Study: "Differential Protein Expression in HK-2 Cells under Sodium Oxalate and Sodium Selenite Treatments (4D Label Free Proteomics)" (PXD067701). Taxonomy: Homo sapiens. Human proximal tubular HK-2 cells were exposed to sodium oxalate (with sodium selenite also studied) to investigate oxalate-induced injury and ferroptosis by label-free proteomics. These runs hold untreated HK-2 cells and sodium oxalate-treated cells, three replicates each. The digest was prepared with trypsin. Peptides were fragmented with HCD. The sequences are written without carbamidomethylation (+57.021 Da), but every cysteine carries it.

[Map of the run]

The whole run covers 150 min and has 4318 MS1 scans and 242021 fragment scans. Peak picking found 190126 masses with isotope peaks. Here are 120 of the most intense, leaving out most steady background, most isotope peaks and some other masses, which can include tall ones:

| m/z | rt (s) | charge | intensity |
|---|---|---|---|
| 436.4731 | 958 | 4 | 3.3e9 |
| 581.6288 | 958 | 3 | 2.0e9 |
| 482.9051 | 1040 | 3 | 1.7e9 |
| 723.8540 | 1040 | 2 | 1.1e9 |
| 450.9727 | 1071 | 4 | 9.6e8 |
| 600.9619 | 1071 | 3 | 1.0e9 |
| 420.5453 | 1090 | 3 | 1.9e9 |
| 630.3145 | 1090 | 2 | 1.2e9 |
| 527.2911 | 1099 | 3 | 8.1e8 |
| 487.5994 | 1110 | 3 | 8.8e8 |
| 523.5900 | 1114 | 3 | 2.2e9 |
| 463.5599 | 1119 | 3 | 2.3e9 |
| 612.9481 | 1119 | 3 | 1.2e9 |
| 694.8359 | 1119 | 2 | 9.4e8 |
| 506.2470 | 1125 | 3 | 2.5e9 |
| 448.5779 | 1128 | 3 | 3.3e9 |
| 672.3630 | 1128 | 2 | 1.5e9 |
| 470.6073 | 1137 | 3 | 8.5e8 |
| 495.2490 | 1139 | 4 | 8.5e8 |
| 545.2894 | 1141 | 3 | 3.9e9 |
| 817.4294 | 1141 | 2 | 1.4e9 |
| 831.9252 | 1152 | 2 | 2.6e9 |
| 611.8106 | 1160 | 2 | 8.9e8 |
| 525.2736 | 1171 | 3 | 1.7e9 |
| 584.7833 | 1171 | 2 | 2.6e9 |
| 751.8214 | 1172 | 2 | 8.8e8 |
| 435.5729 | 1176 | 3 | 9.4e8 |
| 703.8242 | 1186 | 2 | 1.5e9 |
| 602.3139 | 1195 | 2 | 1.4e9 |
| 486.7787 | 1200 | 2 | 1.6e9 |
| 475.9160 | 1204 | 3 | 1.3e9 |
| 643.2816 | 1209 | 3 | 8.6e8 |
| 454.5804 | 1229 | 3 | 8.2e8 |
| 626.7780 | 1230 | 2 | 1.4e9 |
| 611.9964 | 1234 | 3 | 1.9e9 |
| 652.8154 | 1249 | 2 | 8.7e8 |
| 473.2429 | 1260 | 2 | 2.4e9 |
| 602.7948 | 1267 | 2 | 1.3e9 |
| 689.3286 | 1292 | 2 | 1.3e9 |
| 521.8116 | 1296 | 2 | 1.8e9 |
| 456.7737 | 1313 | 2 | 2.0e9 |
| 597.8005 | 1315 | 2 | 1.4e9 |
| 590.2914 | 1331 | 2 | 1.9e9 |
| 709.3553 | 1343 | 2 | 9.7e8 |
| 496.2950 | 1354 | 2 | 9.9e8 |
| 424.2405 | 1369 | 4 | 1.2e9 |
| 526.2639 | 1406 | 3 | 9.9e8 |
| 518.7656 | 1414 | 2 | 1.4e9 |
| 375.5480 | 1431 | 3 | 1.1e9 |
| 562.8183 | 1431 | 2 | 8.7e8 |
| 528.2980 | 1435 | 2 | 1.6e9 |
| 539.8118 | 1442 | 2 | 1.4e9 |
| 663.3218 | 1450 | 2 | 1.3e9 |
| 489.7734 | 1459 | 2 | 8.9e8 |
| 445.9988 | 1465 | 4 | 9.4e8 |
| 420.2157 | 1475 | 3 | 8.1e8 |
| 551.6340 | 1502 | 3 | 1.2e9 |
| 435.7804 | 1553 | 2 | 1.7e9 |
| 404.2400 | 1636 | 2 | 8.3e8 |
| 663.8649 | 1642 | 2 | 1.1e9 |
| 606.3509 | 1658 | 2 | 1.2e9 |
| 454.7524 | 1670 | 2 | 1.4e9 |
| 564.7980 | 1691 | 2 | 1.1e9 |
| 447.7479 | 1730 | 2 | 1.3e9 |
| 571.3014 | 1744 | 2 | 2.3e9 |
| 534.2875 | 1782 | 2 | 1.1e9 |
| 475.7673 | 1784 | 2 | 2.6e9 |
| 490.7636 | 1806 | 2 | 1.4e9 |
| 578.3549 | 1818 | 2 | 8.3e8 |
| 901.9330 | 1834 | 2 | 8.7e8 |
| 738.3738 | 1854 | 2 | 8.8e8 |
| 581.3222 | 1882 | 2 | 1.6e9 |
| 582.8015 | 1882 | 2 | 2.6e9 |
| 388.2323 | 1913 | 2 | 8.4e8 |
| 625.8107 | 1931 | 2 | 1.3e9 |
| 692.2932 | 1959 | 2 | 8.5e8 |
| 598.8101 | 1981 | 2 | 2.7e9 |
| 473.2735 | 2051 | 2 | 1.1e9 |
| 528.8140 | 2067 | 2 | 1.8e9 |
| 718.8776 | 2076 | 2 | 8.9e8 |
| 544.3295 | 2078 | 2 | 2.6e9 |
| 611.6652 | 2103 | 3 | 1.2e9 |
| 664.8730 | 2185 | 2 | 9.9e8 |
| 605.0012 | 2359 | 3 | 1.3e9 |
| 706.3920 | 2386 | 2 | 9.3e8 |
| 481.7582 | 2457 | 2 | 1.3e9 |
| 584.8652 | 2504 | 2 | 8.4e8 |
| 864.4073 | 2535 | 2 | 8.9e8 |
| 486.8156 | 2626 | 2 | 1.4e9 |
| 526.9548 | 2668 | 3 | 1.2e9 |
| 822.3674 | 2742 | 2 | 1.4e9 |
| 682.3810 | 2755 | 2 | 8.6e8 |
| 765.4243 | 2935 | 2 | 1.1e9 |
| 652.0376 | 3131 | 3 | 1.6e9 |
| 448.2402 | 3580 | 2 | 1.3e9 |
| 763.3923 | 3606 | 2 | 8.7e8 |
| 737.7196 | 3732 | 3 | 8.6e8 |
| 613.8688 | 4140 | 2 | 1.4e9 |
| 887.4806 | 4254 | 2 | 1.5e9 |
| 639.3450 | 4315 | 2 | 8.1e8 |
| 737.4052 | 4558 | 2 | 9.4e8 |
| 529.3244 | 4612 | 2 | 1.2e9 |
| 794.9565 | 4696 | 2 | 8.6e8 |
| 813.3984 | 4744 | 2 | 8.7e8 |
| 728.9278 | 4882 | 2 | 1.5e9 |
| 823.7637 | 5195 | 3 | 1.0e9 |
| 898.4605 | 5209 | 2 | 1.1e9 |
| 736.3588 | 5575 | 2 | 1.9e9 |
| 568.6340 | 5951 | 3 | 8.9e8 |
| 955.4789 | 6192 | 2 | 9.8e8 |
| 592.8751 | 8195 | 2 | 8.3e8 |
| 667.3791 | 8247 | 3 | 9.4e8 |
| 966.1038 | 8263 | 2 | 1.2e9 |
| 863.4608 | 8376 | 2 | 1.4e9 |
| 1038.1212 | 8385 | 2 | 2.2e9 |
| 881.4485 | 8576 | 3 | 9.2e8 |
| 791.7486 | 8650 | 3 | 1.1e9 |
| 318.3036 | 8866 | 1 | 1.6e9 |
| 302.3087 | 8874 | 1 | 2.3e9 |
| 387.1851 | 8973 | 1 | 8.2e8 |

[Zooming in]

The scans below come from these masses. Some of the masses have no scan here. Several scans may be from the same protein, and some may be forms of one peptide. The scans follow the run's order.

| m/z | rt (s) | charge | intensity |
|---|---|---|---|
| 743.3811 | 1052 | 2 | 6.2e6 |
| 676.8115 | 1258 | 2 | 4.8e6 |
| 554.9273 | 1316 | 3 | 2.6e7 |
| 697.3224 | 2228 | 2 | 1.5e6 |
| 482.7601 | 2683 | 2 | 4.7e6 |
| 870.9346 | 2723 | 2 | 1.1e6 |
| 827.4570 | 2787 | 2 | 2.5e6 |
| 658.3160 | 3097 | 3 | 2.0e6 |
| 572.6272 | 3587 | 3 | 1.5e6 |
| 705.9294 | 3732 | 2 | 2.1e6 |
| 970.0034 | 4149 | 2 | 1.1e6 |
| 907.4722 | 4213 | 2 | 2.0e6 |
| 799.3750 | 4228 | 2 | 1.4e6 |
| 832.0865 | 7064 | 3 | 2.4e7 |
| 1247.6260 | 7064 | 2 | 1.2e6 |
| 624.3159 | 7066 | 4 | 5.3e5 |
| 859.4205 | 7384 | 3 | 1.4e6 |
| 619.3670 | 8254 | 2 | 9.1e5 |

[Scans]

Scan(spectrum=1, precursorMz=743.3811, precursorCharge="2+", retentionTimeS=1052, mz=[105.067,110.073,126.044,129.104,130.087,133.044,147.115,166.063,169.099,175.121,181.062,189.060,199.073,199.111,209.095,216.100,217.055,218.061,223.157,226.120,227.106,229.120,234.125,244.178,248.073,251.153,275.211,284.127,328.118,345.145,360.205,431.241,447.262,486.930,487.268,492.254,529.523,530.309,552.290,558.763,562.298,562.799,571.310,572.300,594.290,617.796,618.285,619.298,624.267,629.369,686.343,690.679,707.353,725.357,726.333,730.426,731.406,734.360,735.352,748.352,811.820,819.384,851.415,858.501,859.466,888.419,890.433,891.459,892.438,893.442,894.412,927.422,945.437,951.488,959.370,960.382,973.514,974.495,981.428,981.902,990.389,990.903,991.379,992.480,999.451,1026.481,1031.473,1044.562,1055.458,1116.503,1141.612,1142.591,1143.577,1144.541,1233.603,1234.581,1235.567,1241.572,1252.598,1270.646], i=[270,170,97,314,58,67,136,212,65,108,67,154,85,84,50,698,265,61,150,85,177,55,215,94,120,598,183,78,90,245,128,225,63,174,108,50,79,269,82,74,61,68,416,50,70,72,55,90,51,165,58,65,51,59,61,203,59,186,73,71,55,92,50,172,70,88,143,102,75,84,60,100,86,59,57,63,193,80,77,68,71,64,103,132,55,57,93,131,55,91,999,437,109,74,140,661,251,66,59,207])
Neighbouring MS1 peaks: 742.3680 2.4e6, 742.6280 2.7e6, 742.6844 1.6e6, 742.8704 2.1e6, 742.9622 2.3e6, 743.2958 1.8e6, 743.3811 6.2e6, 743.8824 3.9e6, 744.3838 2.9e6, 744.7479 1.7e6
Best candidate: SQEPADQTVVAGQR
Chance of being right: 0.99
Assigned peaks: 175.121 is y1; 199.073 is b2-NH3; 216.100 is b2; 284.127 is internal PAD; 328.118 is b3-NH3; 345.145 is b3; 360.205 is y3; 431.241 is y4; 487.268 is y9++; 530.309 is y5; 562.298 is y11-H2O++; 562.799 is y11-NH3++; 571.310 is y11++; 629.369 is y6; 730.426 is y7; 734.360 is precursor-H2O++; 858.501 is y8; 973.514 is y9; 1044.562 is y10; 1141.612 is y11; 1270.646 is y12

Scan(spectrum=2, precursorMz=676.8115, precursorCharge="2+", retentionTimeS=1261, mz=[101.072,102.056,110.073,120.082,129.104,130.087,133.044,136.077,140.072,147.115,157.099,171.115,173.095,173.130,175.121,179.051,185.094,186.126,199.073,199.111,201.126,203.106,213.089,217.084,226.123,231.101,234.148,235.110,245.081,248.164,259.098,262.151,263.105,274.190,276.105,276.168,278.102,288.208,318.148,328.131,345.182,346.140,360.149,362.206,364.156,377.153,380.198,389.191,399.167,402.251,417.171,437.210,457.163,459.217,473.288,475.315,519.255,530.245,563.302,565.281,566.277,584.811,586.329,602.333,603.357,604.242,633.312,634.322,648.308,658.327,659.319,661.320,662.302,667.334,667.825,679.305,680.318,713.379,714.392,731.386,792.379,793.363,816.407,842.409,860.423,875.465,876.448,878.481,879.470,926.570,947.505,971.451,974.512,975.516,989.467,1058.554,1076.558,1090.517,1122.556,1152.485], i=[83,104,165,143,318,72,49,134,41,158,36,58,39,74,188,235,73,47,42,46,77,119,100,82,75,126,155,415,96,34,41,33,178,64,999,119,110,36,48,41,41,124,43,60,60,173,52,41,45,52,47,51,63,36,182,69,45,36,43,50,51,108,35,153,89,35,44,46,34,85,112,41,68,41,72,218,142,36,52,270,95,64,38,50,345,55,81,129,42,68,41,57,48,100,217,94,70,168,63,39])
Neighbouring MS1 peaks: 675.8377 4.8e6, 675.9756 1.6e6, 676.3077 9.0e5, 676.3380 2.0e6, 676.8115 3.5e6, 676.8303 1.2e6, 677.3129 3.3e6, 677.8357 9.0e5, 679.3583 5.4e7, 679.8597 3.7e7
Best candidate: DFTEEEEAQVR
Chance of being right: 0.99
Assigned peaks: 101.072 is immonium Q; 102.056 is immonium E; 120.082 is immonium F; 175.121 is y1; 235.110 is a2; 263.105 is b2; 274.190 is y2; 346.140 is b3-H2O; 364.156 is b3; 402.251 is y3; 473.288 is y4; 602.333 is y5; 842.409 is y7-H2O; 860.423 is y7; 971.451 is y8-H2O; 989.467 is y8; 1090.517 is y9

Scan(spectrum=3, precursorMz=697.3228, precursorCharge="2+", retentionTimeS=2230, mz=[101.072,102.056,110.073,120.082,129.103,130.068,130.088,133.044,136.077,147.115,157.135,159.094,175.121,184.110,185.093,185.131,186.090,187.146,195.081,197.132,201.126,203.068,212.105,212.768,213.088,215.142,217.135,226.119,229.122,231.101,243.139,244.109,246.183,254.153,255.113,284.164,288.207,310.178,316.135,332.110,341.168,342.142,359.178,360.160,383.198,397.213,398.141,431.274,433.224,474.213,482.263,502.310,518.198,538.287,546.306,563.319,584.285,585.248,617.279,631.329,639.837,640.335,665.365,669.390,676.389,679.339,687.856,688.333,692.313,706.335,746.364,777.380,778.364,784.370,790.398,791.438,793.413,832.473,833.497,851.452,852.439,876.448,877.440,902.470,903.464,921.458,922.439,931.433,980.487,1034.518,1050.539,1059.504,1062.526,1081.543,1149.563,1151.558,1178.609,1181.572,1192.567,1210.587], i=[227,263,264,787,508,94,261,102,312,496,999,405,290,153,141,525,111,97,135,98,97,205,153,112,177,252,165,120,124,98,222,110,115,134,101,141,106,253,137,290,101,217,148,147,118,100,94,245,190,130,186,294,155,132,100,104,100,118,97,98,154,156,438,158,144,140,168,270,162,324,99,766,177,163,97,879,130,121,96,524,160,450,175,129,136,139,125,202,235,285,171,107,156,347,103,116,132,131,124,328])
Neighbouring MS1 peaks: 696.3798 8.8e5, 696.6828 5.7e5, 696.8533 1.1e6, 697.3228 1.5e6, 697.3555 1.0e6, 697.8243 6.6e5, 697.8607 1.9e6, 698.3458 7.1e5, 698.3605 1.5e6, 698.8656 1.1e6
Best candidate: SDEWVACLGSNR
Chance of being right: 0.90
Assigned peaks: 102.056 is immonium E; 133.044 is immonium C(cam); 159.094 is immonium W; 175.121 is y1; 203.068 is b2; 332.110 is b3; 359.178 is y3-NH3; 433.224 is y4; 518.198 is b4; 546.306 is y5; 688.333 is y6-H2O; 706.335 is y6; 777.380 is y7; 876.448 is y8; 1062.526 is y9

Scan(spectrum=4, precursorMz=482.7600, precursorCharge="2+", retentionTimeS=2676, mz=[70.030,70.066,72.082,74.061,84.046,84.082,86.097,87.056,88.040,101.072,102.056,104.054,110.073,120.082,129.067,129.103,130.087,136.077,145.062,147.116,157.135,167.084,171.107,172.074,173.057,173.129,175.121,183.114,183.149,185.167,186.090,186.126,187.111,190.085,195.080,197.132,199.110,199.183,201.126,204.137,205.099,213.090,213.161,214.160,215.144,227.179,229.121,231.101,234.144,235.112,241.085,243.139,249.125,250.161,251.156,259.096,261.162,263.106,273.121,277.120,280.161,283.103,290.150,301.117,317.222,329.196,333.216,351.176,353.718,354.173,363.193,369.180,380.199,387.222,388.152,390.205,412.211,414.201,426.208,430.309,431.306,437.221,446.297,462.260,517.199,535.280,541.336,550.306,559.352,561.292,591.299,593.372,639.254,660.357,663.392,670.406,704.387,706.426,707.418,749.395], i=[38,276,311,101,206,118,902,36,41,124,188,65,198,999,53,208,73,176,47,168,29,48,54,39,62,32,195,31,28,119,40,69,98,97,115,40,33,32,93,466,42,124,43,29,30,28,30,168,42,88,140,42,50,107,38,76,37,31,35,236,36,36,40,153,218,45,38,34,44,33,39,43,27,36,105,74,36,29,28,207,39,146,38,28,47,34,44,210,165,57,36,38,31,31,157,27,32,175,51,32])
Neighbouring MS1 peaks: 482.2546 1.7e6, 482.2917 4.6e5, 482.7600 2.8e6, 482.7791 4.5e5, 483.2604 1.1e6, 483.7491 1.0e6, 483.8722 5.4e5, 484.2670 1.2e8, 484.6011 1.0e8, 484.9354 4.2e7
Best candidate: EEFELLGK
Chance of being right: 0.99
Assigned peaks: 84.046 is immonium E-H2O; 84.082 is immonium K-NH3; 86.097 is immonium L/I; 102.056 is a1; 120.082 is immonium F; 129.103 is y1-H2O; 130.087 is y1-NH3; 147.116 is y1; 186.126 is y2-H2O; 187.111 is y2-NH3; 199.183 is internal LL-CO; 204.137 is y2; 215.144 is internal EL-CO; 227.179 is internal LL; 231.101 is a2; 241.085 is b2-H2O; 243.139 is internal EL; 249.125 is internal EF-CO; 259.096 is b2; 277.120 is internal EF; 317.222 is y3; 353.718 is y6++; 388.152 is b3-H2O; 390.205 is internal FEL; 430.309 is y4; 517.199 is b4-H2O; 541.336 is y5-H2O; 559.352 is y5; 706.426 is y6

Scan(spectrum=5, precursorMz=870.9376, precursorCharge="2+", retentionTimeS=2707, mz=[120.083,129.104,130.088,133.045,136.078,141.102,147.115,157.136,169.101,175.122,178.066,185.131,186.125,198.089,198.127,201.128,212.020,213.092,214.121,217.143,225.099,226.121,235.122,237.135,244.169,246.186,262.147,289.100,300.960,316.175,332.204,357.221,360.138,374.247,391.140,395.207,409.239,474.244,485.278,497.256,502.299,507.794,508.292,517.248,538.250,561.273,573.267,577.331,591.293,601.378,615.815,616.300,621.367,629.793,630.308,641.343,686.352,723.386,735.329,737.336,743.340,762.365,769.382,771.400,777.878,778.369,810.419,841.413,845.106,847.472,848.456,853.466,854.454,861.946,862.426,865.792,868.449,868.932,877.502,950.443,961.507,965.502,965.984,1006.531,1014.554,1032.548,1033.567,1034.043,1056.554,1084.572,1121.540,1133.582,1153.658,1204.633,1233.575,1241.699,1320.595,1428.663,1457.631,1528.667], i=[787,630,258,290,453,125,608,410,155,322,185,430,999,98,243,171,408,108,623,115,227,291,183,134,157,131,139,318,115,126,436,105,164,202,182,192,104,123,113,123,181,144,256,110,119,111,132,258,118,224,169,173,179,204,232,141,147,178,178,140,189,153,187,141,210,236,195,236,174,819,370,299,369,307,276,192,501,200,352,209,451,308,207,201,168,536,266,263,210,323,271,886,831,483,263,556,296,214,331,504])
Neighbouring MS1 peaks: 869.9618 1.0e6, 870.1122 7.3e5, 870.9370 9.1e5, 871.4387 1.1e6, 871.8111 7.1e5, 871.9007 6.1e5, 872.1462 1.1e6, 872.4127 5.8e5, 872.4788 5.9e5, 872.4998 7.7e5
Best candidate: FTCQATANPEILGYR
Chance of being right: 0.99
Assigned peaks: 120.083 is immonium F; 133.045 is immonium C(cam); 136.078 is immonium Y; 175.122 is y1; 360.138 is internal CQA; 391.140 is b3-H2O; 395.207 is y3; 508.292 is y4; 621.367 is y5; 847.472 is y7; 961.507 is y8; 1014.554 is y9-H2O; 1032.548 is y9; 1133.582 is y10; 1204.633 is y11; 1233.575 is b11

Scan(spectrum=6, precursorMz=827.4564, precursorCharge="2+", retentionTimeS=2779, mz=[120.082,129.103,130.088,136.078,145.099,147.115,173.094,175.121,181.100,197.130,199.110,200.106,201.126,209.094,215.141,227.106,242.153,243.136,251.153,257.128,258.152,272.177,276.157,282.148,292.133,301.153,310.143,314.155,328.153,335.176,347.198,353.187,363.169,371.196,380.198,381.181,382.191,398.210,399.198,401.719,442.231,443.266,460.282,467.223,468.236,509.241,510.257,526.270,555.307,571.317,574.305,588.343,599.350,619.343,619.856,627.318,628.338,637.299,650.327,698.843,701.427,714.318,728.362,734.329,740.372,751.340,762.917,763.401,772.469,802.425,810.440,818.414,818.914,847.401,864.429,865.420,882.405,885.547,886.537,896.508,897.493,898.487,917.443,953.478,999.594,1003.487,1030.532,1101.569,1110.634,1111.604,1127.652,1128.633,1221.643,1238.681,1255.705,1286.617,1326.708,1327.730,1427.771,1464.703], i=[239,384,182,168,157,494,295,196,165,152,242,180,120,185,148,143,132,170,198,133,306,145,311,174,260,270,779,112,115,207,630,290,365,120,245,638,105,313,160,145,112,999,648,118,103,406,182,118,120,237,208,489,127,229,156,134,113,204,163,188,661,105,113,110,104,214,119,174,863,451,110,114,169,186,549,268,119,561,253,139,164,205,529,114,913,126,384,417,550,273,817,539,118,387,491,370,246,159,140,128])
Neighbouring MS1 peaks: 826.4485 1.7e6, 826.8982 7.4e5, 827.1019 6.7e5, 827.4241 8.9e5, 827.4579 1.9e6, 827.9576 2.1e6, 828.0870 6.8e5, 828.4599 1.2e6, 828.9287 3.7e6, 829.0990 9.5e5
Best candidate: EPTAQQNLALQLAEK
Chance of being right: 0.99
Assigned peaks: 129.103 is y1-H2O; 130.088 is y1-NH3; 145.099 is internal TA-CO; 147.115 is y1; 173.094 is internal TA; 199.110 is a2; 200.106 is internal AQ; 209.094 is b2-H2O; 227.106 is b2; 242.153 is internal LQ; 257.128 is internal QQ; 258.152 is y2-H2O; 276.157 is y2; 301.153 is internal TAQ; 310.143 is b3-H2O; 328.153 is b3; 347.198 is y3; 371.196 is a4; 381.181 is b4-H2O; 398.210 is internal PTAQ; 399.198 is b4; 442.231 is internal QLAE; 460.282 is y4; 509.241 is b5-H2O; 526.270 is internal PTAQQ; 571.317 is y5-NH3; 588.343 is y5; 619.343 is y11-H2O++; 619.856 is y11-NH3++; 637.299 is b6-H2O; 701.427 is y6; 751.340 is b7-H2O; 762.917 is y14++; 772.469 is y7; 864.429 is b8-H2O; 865.420 is b8-NH3; 885.547 is y8; 953.478 is b9; 999.594 is y9; 1110.634 is y10-NH3; 1127.652 is y10; 1238.681 is y11-NH3; 1255.705 is y11; 1427.771 is y13

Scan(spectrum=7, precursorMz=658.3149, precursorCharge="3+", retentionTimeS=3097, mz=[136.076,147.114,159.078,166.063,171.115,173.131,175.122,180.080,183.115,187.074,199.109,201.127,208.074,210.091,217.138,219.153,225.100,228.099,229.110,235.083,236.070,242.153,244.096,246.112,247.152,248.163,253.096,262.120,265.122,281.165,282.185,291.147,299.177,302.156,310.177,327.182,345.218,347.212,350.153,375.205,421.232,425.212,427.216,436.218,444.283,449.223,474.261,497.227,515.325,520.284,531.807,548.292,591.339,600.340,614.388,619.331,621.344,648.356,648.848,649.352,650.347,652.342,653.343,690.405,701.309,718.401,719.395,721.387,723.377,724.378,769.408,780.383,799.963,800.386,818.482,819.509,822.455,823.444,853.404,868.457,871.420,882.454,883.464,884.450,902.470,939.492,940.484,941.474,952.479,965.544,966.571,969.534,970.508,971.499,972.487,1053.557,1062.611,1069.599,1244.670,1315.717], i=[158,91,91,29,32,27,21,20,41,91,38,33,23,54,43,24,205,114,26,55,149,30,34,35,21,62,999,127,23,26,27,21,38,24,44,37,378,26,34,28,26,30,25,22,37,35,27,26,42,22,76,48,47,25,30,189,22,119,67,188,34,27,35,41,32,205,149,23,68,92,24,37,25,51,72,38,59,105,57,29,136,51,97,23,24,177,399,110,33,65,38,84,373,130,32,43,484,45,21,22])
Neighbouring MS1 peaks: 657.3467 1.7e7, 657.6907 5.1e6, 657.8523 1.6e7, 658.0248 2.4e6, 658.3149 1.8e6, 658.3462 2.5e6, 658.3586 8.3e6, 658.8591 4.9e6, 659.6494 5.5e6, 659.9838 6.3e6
Best candidate: none found

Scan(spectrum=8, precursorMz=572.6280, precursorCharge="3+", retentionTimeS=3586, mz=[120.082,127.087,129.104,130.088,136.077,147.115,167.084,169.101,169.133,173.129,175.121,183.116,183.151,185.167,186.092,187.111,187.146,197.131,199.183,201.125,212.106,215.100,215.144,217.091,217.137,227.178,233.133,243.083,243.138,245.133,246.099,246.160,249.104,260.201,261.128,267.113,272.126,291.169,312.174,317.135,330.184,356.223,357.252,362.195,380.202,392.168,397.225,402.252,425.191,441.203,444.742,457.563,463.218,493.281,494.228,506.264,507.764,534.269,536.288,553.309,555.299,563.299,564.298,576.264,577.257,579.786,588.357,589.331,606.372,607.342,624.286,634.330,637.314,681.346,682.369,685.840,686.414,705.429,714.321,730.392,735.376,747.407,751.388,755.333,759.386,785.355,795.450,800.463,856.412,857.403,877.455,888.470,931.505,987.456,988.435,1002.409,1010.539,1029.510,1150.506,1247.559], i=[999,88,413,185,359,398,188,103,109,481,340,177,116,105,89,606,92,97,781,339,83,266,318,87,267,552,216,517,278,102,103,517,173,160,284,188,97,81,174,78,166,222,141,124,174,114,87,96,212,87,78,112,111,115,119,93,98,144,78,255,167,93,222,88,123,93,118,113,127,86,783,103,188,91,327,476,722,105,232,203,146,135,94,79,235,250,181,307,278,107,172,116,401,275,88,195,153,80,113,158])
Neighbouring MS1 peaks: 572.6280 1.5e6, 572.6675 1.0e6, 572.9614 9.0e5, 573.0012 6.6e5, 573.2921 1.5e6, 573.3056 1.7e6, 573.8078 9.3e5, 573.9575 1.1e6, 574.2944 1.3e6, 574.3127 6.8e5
Best candidate: LLEIPYMAAHESDAR
Chance of being right: 0.99
Assigned peaks: 136.077 is immonium Y; 175.121 is y1; 199.183 is a2; 227.178 is b2; 246.160 is y2; 356.223 is b3; 392.168 is internal PYM; 494.228 is y9++; 577.257 is y5; 624.286 is y11++; 714.321 is y6; 785.355 is y7; 856.412 is y8; 931.505 is b8; 987.456 is y9; 1150.506 is y10; 1247.559 is y11

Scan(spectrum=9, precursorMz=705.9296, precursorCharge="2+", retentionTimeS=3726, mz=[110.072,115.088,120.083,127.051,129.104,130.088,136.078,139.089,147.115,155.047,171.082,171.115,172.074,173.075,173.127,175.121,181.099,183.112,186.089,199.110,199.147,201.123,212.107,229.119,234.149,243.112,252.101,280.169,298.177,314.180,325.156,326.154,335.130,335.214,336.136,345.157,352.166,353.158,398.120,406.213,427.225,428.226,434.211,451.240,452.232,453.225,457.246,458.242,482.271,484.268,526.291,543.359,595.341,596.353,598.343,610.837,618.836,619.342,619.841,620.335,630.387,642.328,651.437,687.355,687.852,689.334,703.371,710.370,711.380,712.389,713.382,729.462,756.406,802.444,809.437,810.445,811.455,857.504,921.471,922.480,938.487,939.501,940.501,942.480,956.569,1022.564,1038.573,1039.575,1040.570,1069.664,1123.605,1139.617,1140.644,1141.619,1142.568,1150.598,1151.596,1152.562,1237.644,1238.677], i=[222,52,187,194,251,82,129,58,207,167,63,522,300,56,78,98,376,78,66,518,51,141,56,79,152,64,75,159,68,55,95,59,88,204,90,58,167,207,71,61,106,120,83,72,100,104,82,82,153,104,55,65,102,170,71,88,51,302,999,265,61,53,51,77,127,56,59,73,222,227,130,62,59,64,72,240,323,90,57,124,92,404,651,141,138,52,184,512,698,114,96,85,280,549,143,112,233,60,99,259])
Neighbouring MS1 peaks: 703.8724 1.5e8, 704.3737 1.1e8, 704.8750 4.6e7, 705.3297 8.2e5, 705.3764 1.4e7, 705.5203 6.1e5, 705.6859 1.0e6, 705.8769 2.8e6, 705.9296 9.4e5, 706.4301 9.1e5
Best candidate: GQGVLVQVSPSLVK
Chance of being right: 0.85
Competing matches: something else 0.15
Assigned peaks: 129.104 is y1-H2O; 130.088 is y1-NH3; 147.115 is y1; 186.089 is b2; 243.112 is b3; 325.156 is b4-NH3; 543.359 is y5; 630.387 is y6; 729.462 is y7; 857.504 is y8; 956.569 is y9; 1069.664 is y10

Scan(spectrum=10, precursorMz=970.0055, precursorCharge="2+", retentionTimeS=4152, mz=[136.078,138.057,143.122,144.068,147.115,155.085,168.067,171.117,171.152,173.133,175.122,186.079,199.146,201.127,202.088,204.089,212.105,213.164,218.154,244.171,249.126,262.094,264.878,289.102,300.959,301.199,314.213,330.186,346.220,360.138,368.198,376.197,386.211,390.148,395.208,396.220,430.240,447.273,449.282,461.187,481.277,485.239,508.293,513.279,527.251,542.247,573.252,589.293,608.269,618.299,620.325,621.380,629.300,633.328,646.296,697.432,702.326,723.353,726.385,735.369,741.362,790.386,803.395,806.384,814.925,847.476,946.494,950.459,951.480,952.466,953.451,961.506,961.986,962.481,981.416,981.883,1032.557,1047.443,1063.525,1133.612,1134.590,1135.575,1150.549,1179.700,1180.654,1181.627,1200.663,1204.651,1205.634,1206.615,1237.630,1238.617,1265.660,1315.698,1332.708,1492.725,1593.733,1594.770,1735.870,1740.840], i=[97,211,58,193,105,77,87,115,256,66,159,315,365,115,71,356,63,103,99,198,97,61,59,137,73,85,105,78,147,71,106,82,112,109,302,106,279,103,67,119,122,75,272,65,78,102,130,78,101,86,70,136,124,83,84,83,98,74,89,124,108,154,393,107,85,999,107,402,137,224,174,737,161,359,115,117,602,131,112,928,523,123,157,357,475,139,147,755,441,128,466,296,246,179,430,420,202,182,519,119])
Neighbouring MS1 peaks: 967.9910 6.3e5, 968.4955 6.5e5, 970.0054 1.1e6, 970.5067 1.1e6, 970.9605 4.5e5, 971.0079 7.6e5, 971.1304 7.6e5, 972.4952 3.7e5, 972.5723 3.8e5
Relative to scan 5, this peptide measures about 198.14 Da heavier. The peaks in common include that scan's y1, y3, y4, y5, y7, y8, y9 and y11.
Best candidate: VVFTCQATANPEILGYR
Chance of being right: 0.99
Assigned peaks: 136.078 is immonium Y; 171.152 is a2; 175.122 is y1; 199.146 is b2; 346.220 is b3; 360.138 is internal CQA; 390.148 is internal TCQ; 395.208 is y3; 447.273 is b4; 461.187 is internal TCQA; 508.293 is y4; 589.293 is b5-H2O; 621.380 is y5; 735.369 is b6; 806.384 is b7; 847.476 is y7; 961.506 is y8; 1032.557 is y9; 1133.612 is y10; 1204.651 is y11; 1315.698 is y12-NH3; 1332.708 is y12; 1492.725 is y13; 1740.840 is y15

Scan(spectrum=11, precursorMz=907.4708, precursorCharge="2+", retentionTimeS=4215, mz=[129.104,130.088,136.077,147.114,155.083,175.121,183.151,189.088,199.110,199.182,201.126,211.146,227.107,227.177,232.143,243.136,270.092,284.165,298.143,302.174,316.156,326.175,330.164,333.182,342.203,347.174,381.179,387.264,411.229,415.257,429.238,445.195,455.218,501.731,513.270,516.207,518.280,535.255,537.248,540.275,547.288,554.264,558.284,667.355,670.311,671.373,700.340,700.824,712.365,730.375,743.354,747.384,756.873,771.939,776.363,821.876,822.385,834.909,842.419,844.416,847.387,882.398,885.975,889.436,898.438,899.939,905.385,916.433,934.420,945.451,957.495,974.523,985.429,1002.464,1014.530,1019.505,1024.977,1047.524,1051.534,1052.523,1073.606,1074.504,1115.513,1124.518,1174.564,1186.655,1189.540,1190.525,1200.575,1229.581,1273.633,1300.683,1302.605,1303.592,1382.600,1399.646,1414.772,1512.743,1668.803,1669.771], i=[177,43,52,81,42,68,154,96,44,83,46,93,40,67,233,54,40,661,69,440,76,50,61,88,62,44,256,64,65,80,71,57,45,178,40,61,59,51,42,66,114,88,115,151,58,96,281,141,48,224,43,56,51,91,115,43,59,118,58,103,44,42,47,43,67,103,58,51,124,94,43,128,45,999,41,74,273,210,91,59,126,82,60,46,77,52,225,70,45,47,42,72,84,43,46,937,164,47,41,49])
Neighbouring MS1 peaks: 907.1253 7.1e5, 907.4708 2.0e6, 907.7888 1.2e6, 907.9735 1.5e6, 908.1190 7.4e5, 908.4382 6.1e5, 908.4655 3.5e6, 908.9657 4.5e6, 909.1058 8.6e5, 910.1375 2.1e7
Best candidate: TSLLPIDETNPDLEEK
Chance of being right: 0.99
Assigned peaks: 129.104 is y1-H2O; 130.088 is y1-NH3; 147.114 is y1; 189.088 is b2; 284.165 is b3-H2O; 302.174 is b3; 326.175 is internal PID; 387.264 is a4; 415.257 is b4; 455.218 is internal PIDE; 518.280 is y4; 670.311 is internal PIDETN; 700.340 is y12++; 712.365 is y6-H2O; 730.375 is y6; 756.873 is y13++; 844.416 is y7; 898.438 is precursor-H2O++; 945.451 is y8; 1074.504 is y9; 1189.540 is y10; 1302.605 is y11; 1399.646 is y12; 1512.743 is y13

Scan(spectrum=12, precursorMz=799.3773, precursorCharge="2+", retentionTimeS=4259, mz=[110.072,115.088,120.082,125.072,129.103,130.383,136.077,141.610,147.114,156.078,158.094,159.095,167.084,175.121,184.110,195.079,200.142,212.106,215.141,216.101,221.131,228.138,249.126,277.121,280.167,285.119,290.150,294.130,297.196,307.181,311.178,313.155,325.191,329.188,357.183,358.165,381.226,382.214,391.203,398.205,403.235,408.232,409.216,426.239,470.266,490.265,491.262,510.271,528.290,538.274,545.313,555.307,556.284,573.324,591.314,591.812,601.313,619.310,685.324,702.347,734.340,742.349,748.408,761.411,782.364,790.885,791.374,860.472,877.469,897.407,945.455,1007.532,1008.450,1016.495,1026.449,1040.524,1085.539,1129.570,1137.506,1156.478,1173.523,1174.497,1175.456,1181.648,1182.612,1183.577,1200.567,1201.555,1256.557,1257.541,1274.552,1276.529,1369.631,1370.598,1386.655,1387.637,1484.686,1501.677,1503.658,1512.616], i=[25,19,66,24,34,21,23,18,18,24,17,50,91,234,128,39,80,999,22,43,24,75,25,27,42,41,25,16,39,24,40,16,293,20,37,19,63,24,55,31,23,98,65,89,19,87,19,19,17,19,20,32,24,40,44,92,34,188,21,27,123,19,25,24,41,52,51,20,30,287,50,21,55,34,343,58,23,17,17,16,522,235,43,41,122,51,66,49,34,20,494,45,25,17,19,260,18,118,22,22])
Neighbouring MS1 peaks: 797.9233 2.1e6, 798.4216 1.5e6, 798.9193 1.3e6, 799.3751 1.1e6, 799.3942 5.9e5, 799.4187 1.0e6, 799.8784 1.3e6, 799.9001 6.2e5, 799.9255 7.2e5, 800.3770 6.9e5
Best candidate: NPWCYENFIQAR
Chance of being right: 0.99
Assigned peaks: 120.082 is immonium F; 136.077 is immonium Y; 158.094 is y1-NH3; 159.095 is immonium W; 175.121 is y1; 184.110 is a2; 195.079 is b2-NH3; 212.106 is b2; 357.183 is y3-NH3; 470.266 is y4-NH3; 685.324 is y10-NH3++; 742.349 is y11++; 748.408 is y6; 877.469 is y7; 1040.524 is y8; 1200.567 is y9; 1369.631 is y10-NH3; 1386.655 is y10

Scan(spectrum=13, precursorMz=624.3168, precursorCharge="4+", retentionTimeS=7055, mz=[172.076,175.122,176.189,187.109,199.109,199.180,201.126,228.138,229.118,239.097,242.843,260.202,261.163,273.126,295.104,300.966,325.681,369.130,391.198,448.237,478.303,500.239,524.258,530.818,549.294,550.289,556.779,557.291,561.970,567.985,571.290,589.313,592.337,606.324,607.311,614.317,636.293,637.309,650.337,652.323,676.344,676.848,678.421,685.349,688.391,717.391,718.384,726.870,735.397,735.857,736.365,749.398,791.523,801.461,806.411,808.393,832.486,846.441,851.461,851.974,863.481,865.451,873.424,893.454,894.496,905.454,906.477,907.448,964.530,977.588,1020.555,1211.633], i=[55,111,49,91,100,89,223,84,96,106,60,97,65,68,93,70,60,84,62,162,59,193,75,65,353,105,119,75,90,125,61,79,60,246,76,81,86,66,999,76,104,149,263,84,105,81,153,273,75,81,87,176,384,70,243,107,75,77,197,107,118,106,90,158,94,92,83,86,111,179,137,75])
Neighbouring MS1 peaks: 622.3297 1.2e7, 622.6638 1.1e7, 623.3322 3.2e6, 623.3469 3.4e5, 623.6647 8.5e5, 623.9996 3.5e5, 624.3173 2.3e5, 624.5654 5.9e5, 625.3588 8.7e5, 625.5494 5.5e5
Best candidate: TPTYGDLNHLVSATMSGVTTCLR
Chance of being right: 0.99
Assigned peaks: 175.122 is y1; 199.109 is b2; 448.237 is y3; 500.239 is b9++; 549.294 is y4; 556.779 is b10++; 606.324 is b11++; 650.337 is y5; 676.344 is b13-H2O++; 676.848 is b13-H2O++ 13C; 685.349 is b13++; 726.870 is b14-H2O++; 735.857 is b14++; 736.365 is b14++ 13C; 749.398 is y6; 806.411 is y7; 808.393 is y15-NH3++; 873.424 is b17++; 893.454 is y8; 1211.633 is b11

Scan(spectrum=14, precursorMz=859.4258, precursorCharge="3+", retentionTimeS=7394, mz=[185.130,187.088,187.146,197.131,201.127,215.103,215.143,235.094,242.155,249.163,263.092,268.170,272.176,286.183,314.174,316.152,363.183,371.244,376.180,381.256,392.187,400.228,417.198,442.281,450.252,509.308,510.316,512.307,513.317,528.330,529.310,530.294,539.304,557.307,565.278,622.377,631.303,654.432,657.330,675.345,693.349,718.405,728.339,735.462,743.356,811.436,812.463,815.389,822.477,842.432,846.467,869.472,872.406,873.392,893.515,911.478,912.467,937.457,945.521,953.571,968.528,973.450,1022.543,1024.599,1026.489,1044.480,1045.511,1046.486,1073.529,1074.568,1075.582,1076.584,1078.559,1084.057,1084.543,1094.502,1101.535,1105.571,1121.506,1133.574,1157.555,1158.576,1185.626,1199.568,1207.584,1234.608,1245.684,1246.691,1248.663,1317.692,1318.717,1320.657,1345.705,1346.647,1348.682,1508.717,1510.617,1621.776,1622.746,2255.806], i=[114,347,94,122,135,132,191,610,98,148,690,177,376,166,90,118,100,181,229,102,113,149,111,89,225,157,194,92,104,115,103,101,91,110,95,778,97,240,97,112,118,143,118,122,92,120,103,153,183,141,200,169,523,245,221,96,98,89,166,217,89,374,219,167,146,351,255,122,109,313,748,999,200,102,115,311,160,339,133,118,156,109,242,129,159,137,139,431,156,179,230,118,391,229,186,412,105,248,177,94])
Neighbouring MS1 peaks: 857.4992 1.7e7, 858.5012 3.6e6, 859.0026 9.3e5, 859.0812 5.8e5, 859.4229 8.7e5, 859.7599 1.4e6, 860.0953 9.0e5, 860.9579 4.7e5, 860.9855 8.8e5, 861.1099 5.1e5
Best candidate: MMLYDTSILYCYEASLPHQIK
Chance of being right: 0.98
Assigned peaks: 235.094 is a2; 263.092 is b2; 622.377 is y5; 735.462 is y6; 822.477 is y7; 893.515 is y8; 911.478 is y15++; 1022.543 is y9; 1157.555 is y19++; 1185.626 is y10; 1508.717 is y12; 1621.776 is y13

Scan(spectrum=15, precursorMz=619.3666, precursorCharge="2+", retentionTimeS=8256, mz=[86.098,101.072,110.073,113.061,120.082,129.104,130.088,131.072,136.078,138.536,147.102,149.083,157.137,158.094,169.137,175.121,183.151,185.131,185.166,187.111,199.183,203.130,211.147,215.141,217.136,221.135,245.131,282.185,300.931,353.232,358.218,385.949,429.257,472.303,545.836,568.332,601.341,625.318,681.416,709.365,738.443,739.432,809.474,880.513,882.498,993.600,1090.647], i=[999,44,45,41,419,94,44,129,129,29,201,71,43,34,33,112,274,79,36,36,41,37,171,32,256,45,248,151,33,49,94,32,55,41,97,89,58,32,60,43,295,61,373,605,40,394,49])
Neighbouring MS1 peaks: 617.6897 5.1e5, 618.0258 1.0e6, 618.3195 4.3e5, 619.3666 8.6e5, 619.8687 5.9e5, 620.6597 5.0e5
Best candidate: FPLAAGIFFVR
Chance of being right: 0.99
Assigned peaks: 86.098 is immonium L/I; 120.082 is immonium F; 158.094 is y1-NH3; 175.121 is y1; 183.151 is internal PL-CO; 185.131 is internal LA; 211.147 is internal PL; 217.136 is a2; 245.131 is b2; 282.185 is internal PLA; 358.218 is b3; 429.257 is b4; 545.836 is y10++; 568.332 is y4; 681.416 is y5; 738.443 is y6; 809.474 is y7; 880.513 is y8; 993.600 is y9; 1090.647 is y10

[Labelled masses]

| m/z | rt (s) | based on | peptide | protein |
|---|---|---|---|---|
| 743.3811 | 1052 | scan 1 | SQEPADQTVVAGQR | KIRREL1 |
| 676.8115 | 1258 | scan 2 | DFTEEEEAQVR | SKP1 |
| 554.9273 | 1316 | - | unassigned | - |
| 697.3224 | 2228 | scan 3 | SDEWVACLGSNR | GEMIN4 |
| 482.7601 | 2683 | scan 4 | EEFELLGK | EIF3C (or a close relative) |
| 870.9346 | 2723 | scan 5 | FTCQATANPEILGYR | KIRREL1 |
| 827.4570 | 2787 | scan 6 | EPTAQQNLALQLAEK | EIF3C (or a close relative) |
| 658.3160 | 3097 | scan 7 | unassigned | - |
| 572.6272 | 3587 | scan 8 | LLEIPYMAAHESDAR | EIF3C (or a close relative) |
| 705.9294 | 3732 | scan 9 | GQGVLVQVSPSLVK | EXOSC2 |
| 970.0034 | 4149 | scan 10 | VVFTCQATANPEILGYR | KIRREL1 |
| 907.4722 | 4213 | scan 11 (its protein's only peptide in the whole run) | TSLLPIDETNPDLEEK | ATF7IP (rests on one peptide) |
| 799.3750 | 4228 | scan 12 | NPWCYENFIQAR | DHX8 |
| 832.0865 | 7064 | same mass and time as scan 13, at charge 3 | TPTYGDLNHLVSATMSGVTTCLR | TUBB (or a close relative) |
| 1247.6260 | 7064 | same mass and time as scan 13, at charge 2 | TPTYGDLNHLVSATMSGVTTCLR | TUBB (or a close relative) |
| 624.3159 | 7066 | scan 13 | TPTYGDLNHLVSATMSGVTTCLR | TUBB (or a close relative) |
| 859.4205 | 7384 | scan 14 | MMLYDTSILYCYEASLPHQIK | EXOSC2 |
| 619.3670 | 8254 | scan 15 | FPLAAGIFFVR | CERS5 |

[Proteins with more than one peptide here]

- Scans 1, 5 and 10: 3 peptides of Kin of IRRE-like protein 1 (KIRREL1, Q96J84). These scans cover residues 24-37 and 240-256 of its 757 residues.
- Scans 4, 6 and 8: 3 peptides of Eukaryotic translation initiation factor 3 subunit C (EIF3C, Q99613). These scans cover residues 81-88, 692-706 and 848-862 of its 913 residues. Each could also come from a close relative.
- Scans 9 and 14: 2 peptides of Exosome complex component RRP4 (EXOSC2, Q13868). These scans cover residues 167-180 and 249-269 of its 293 residues.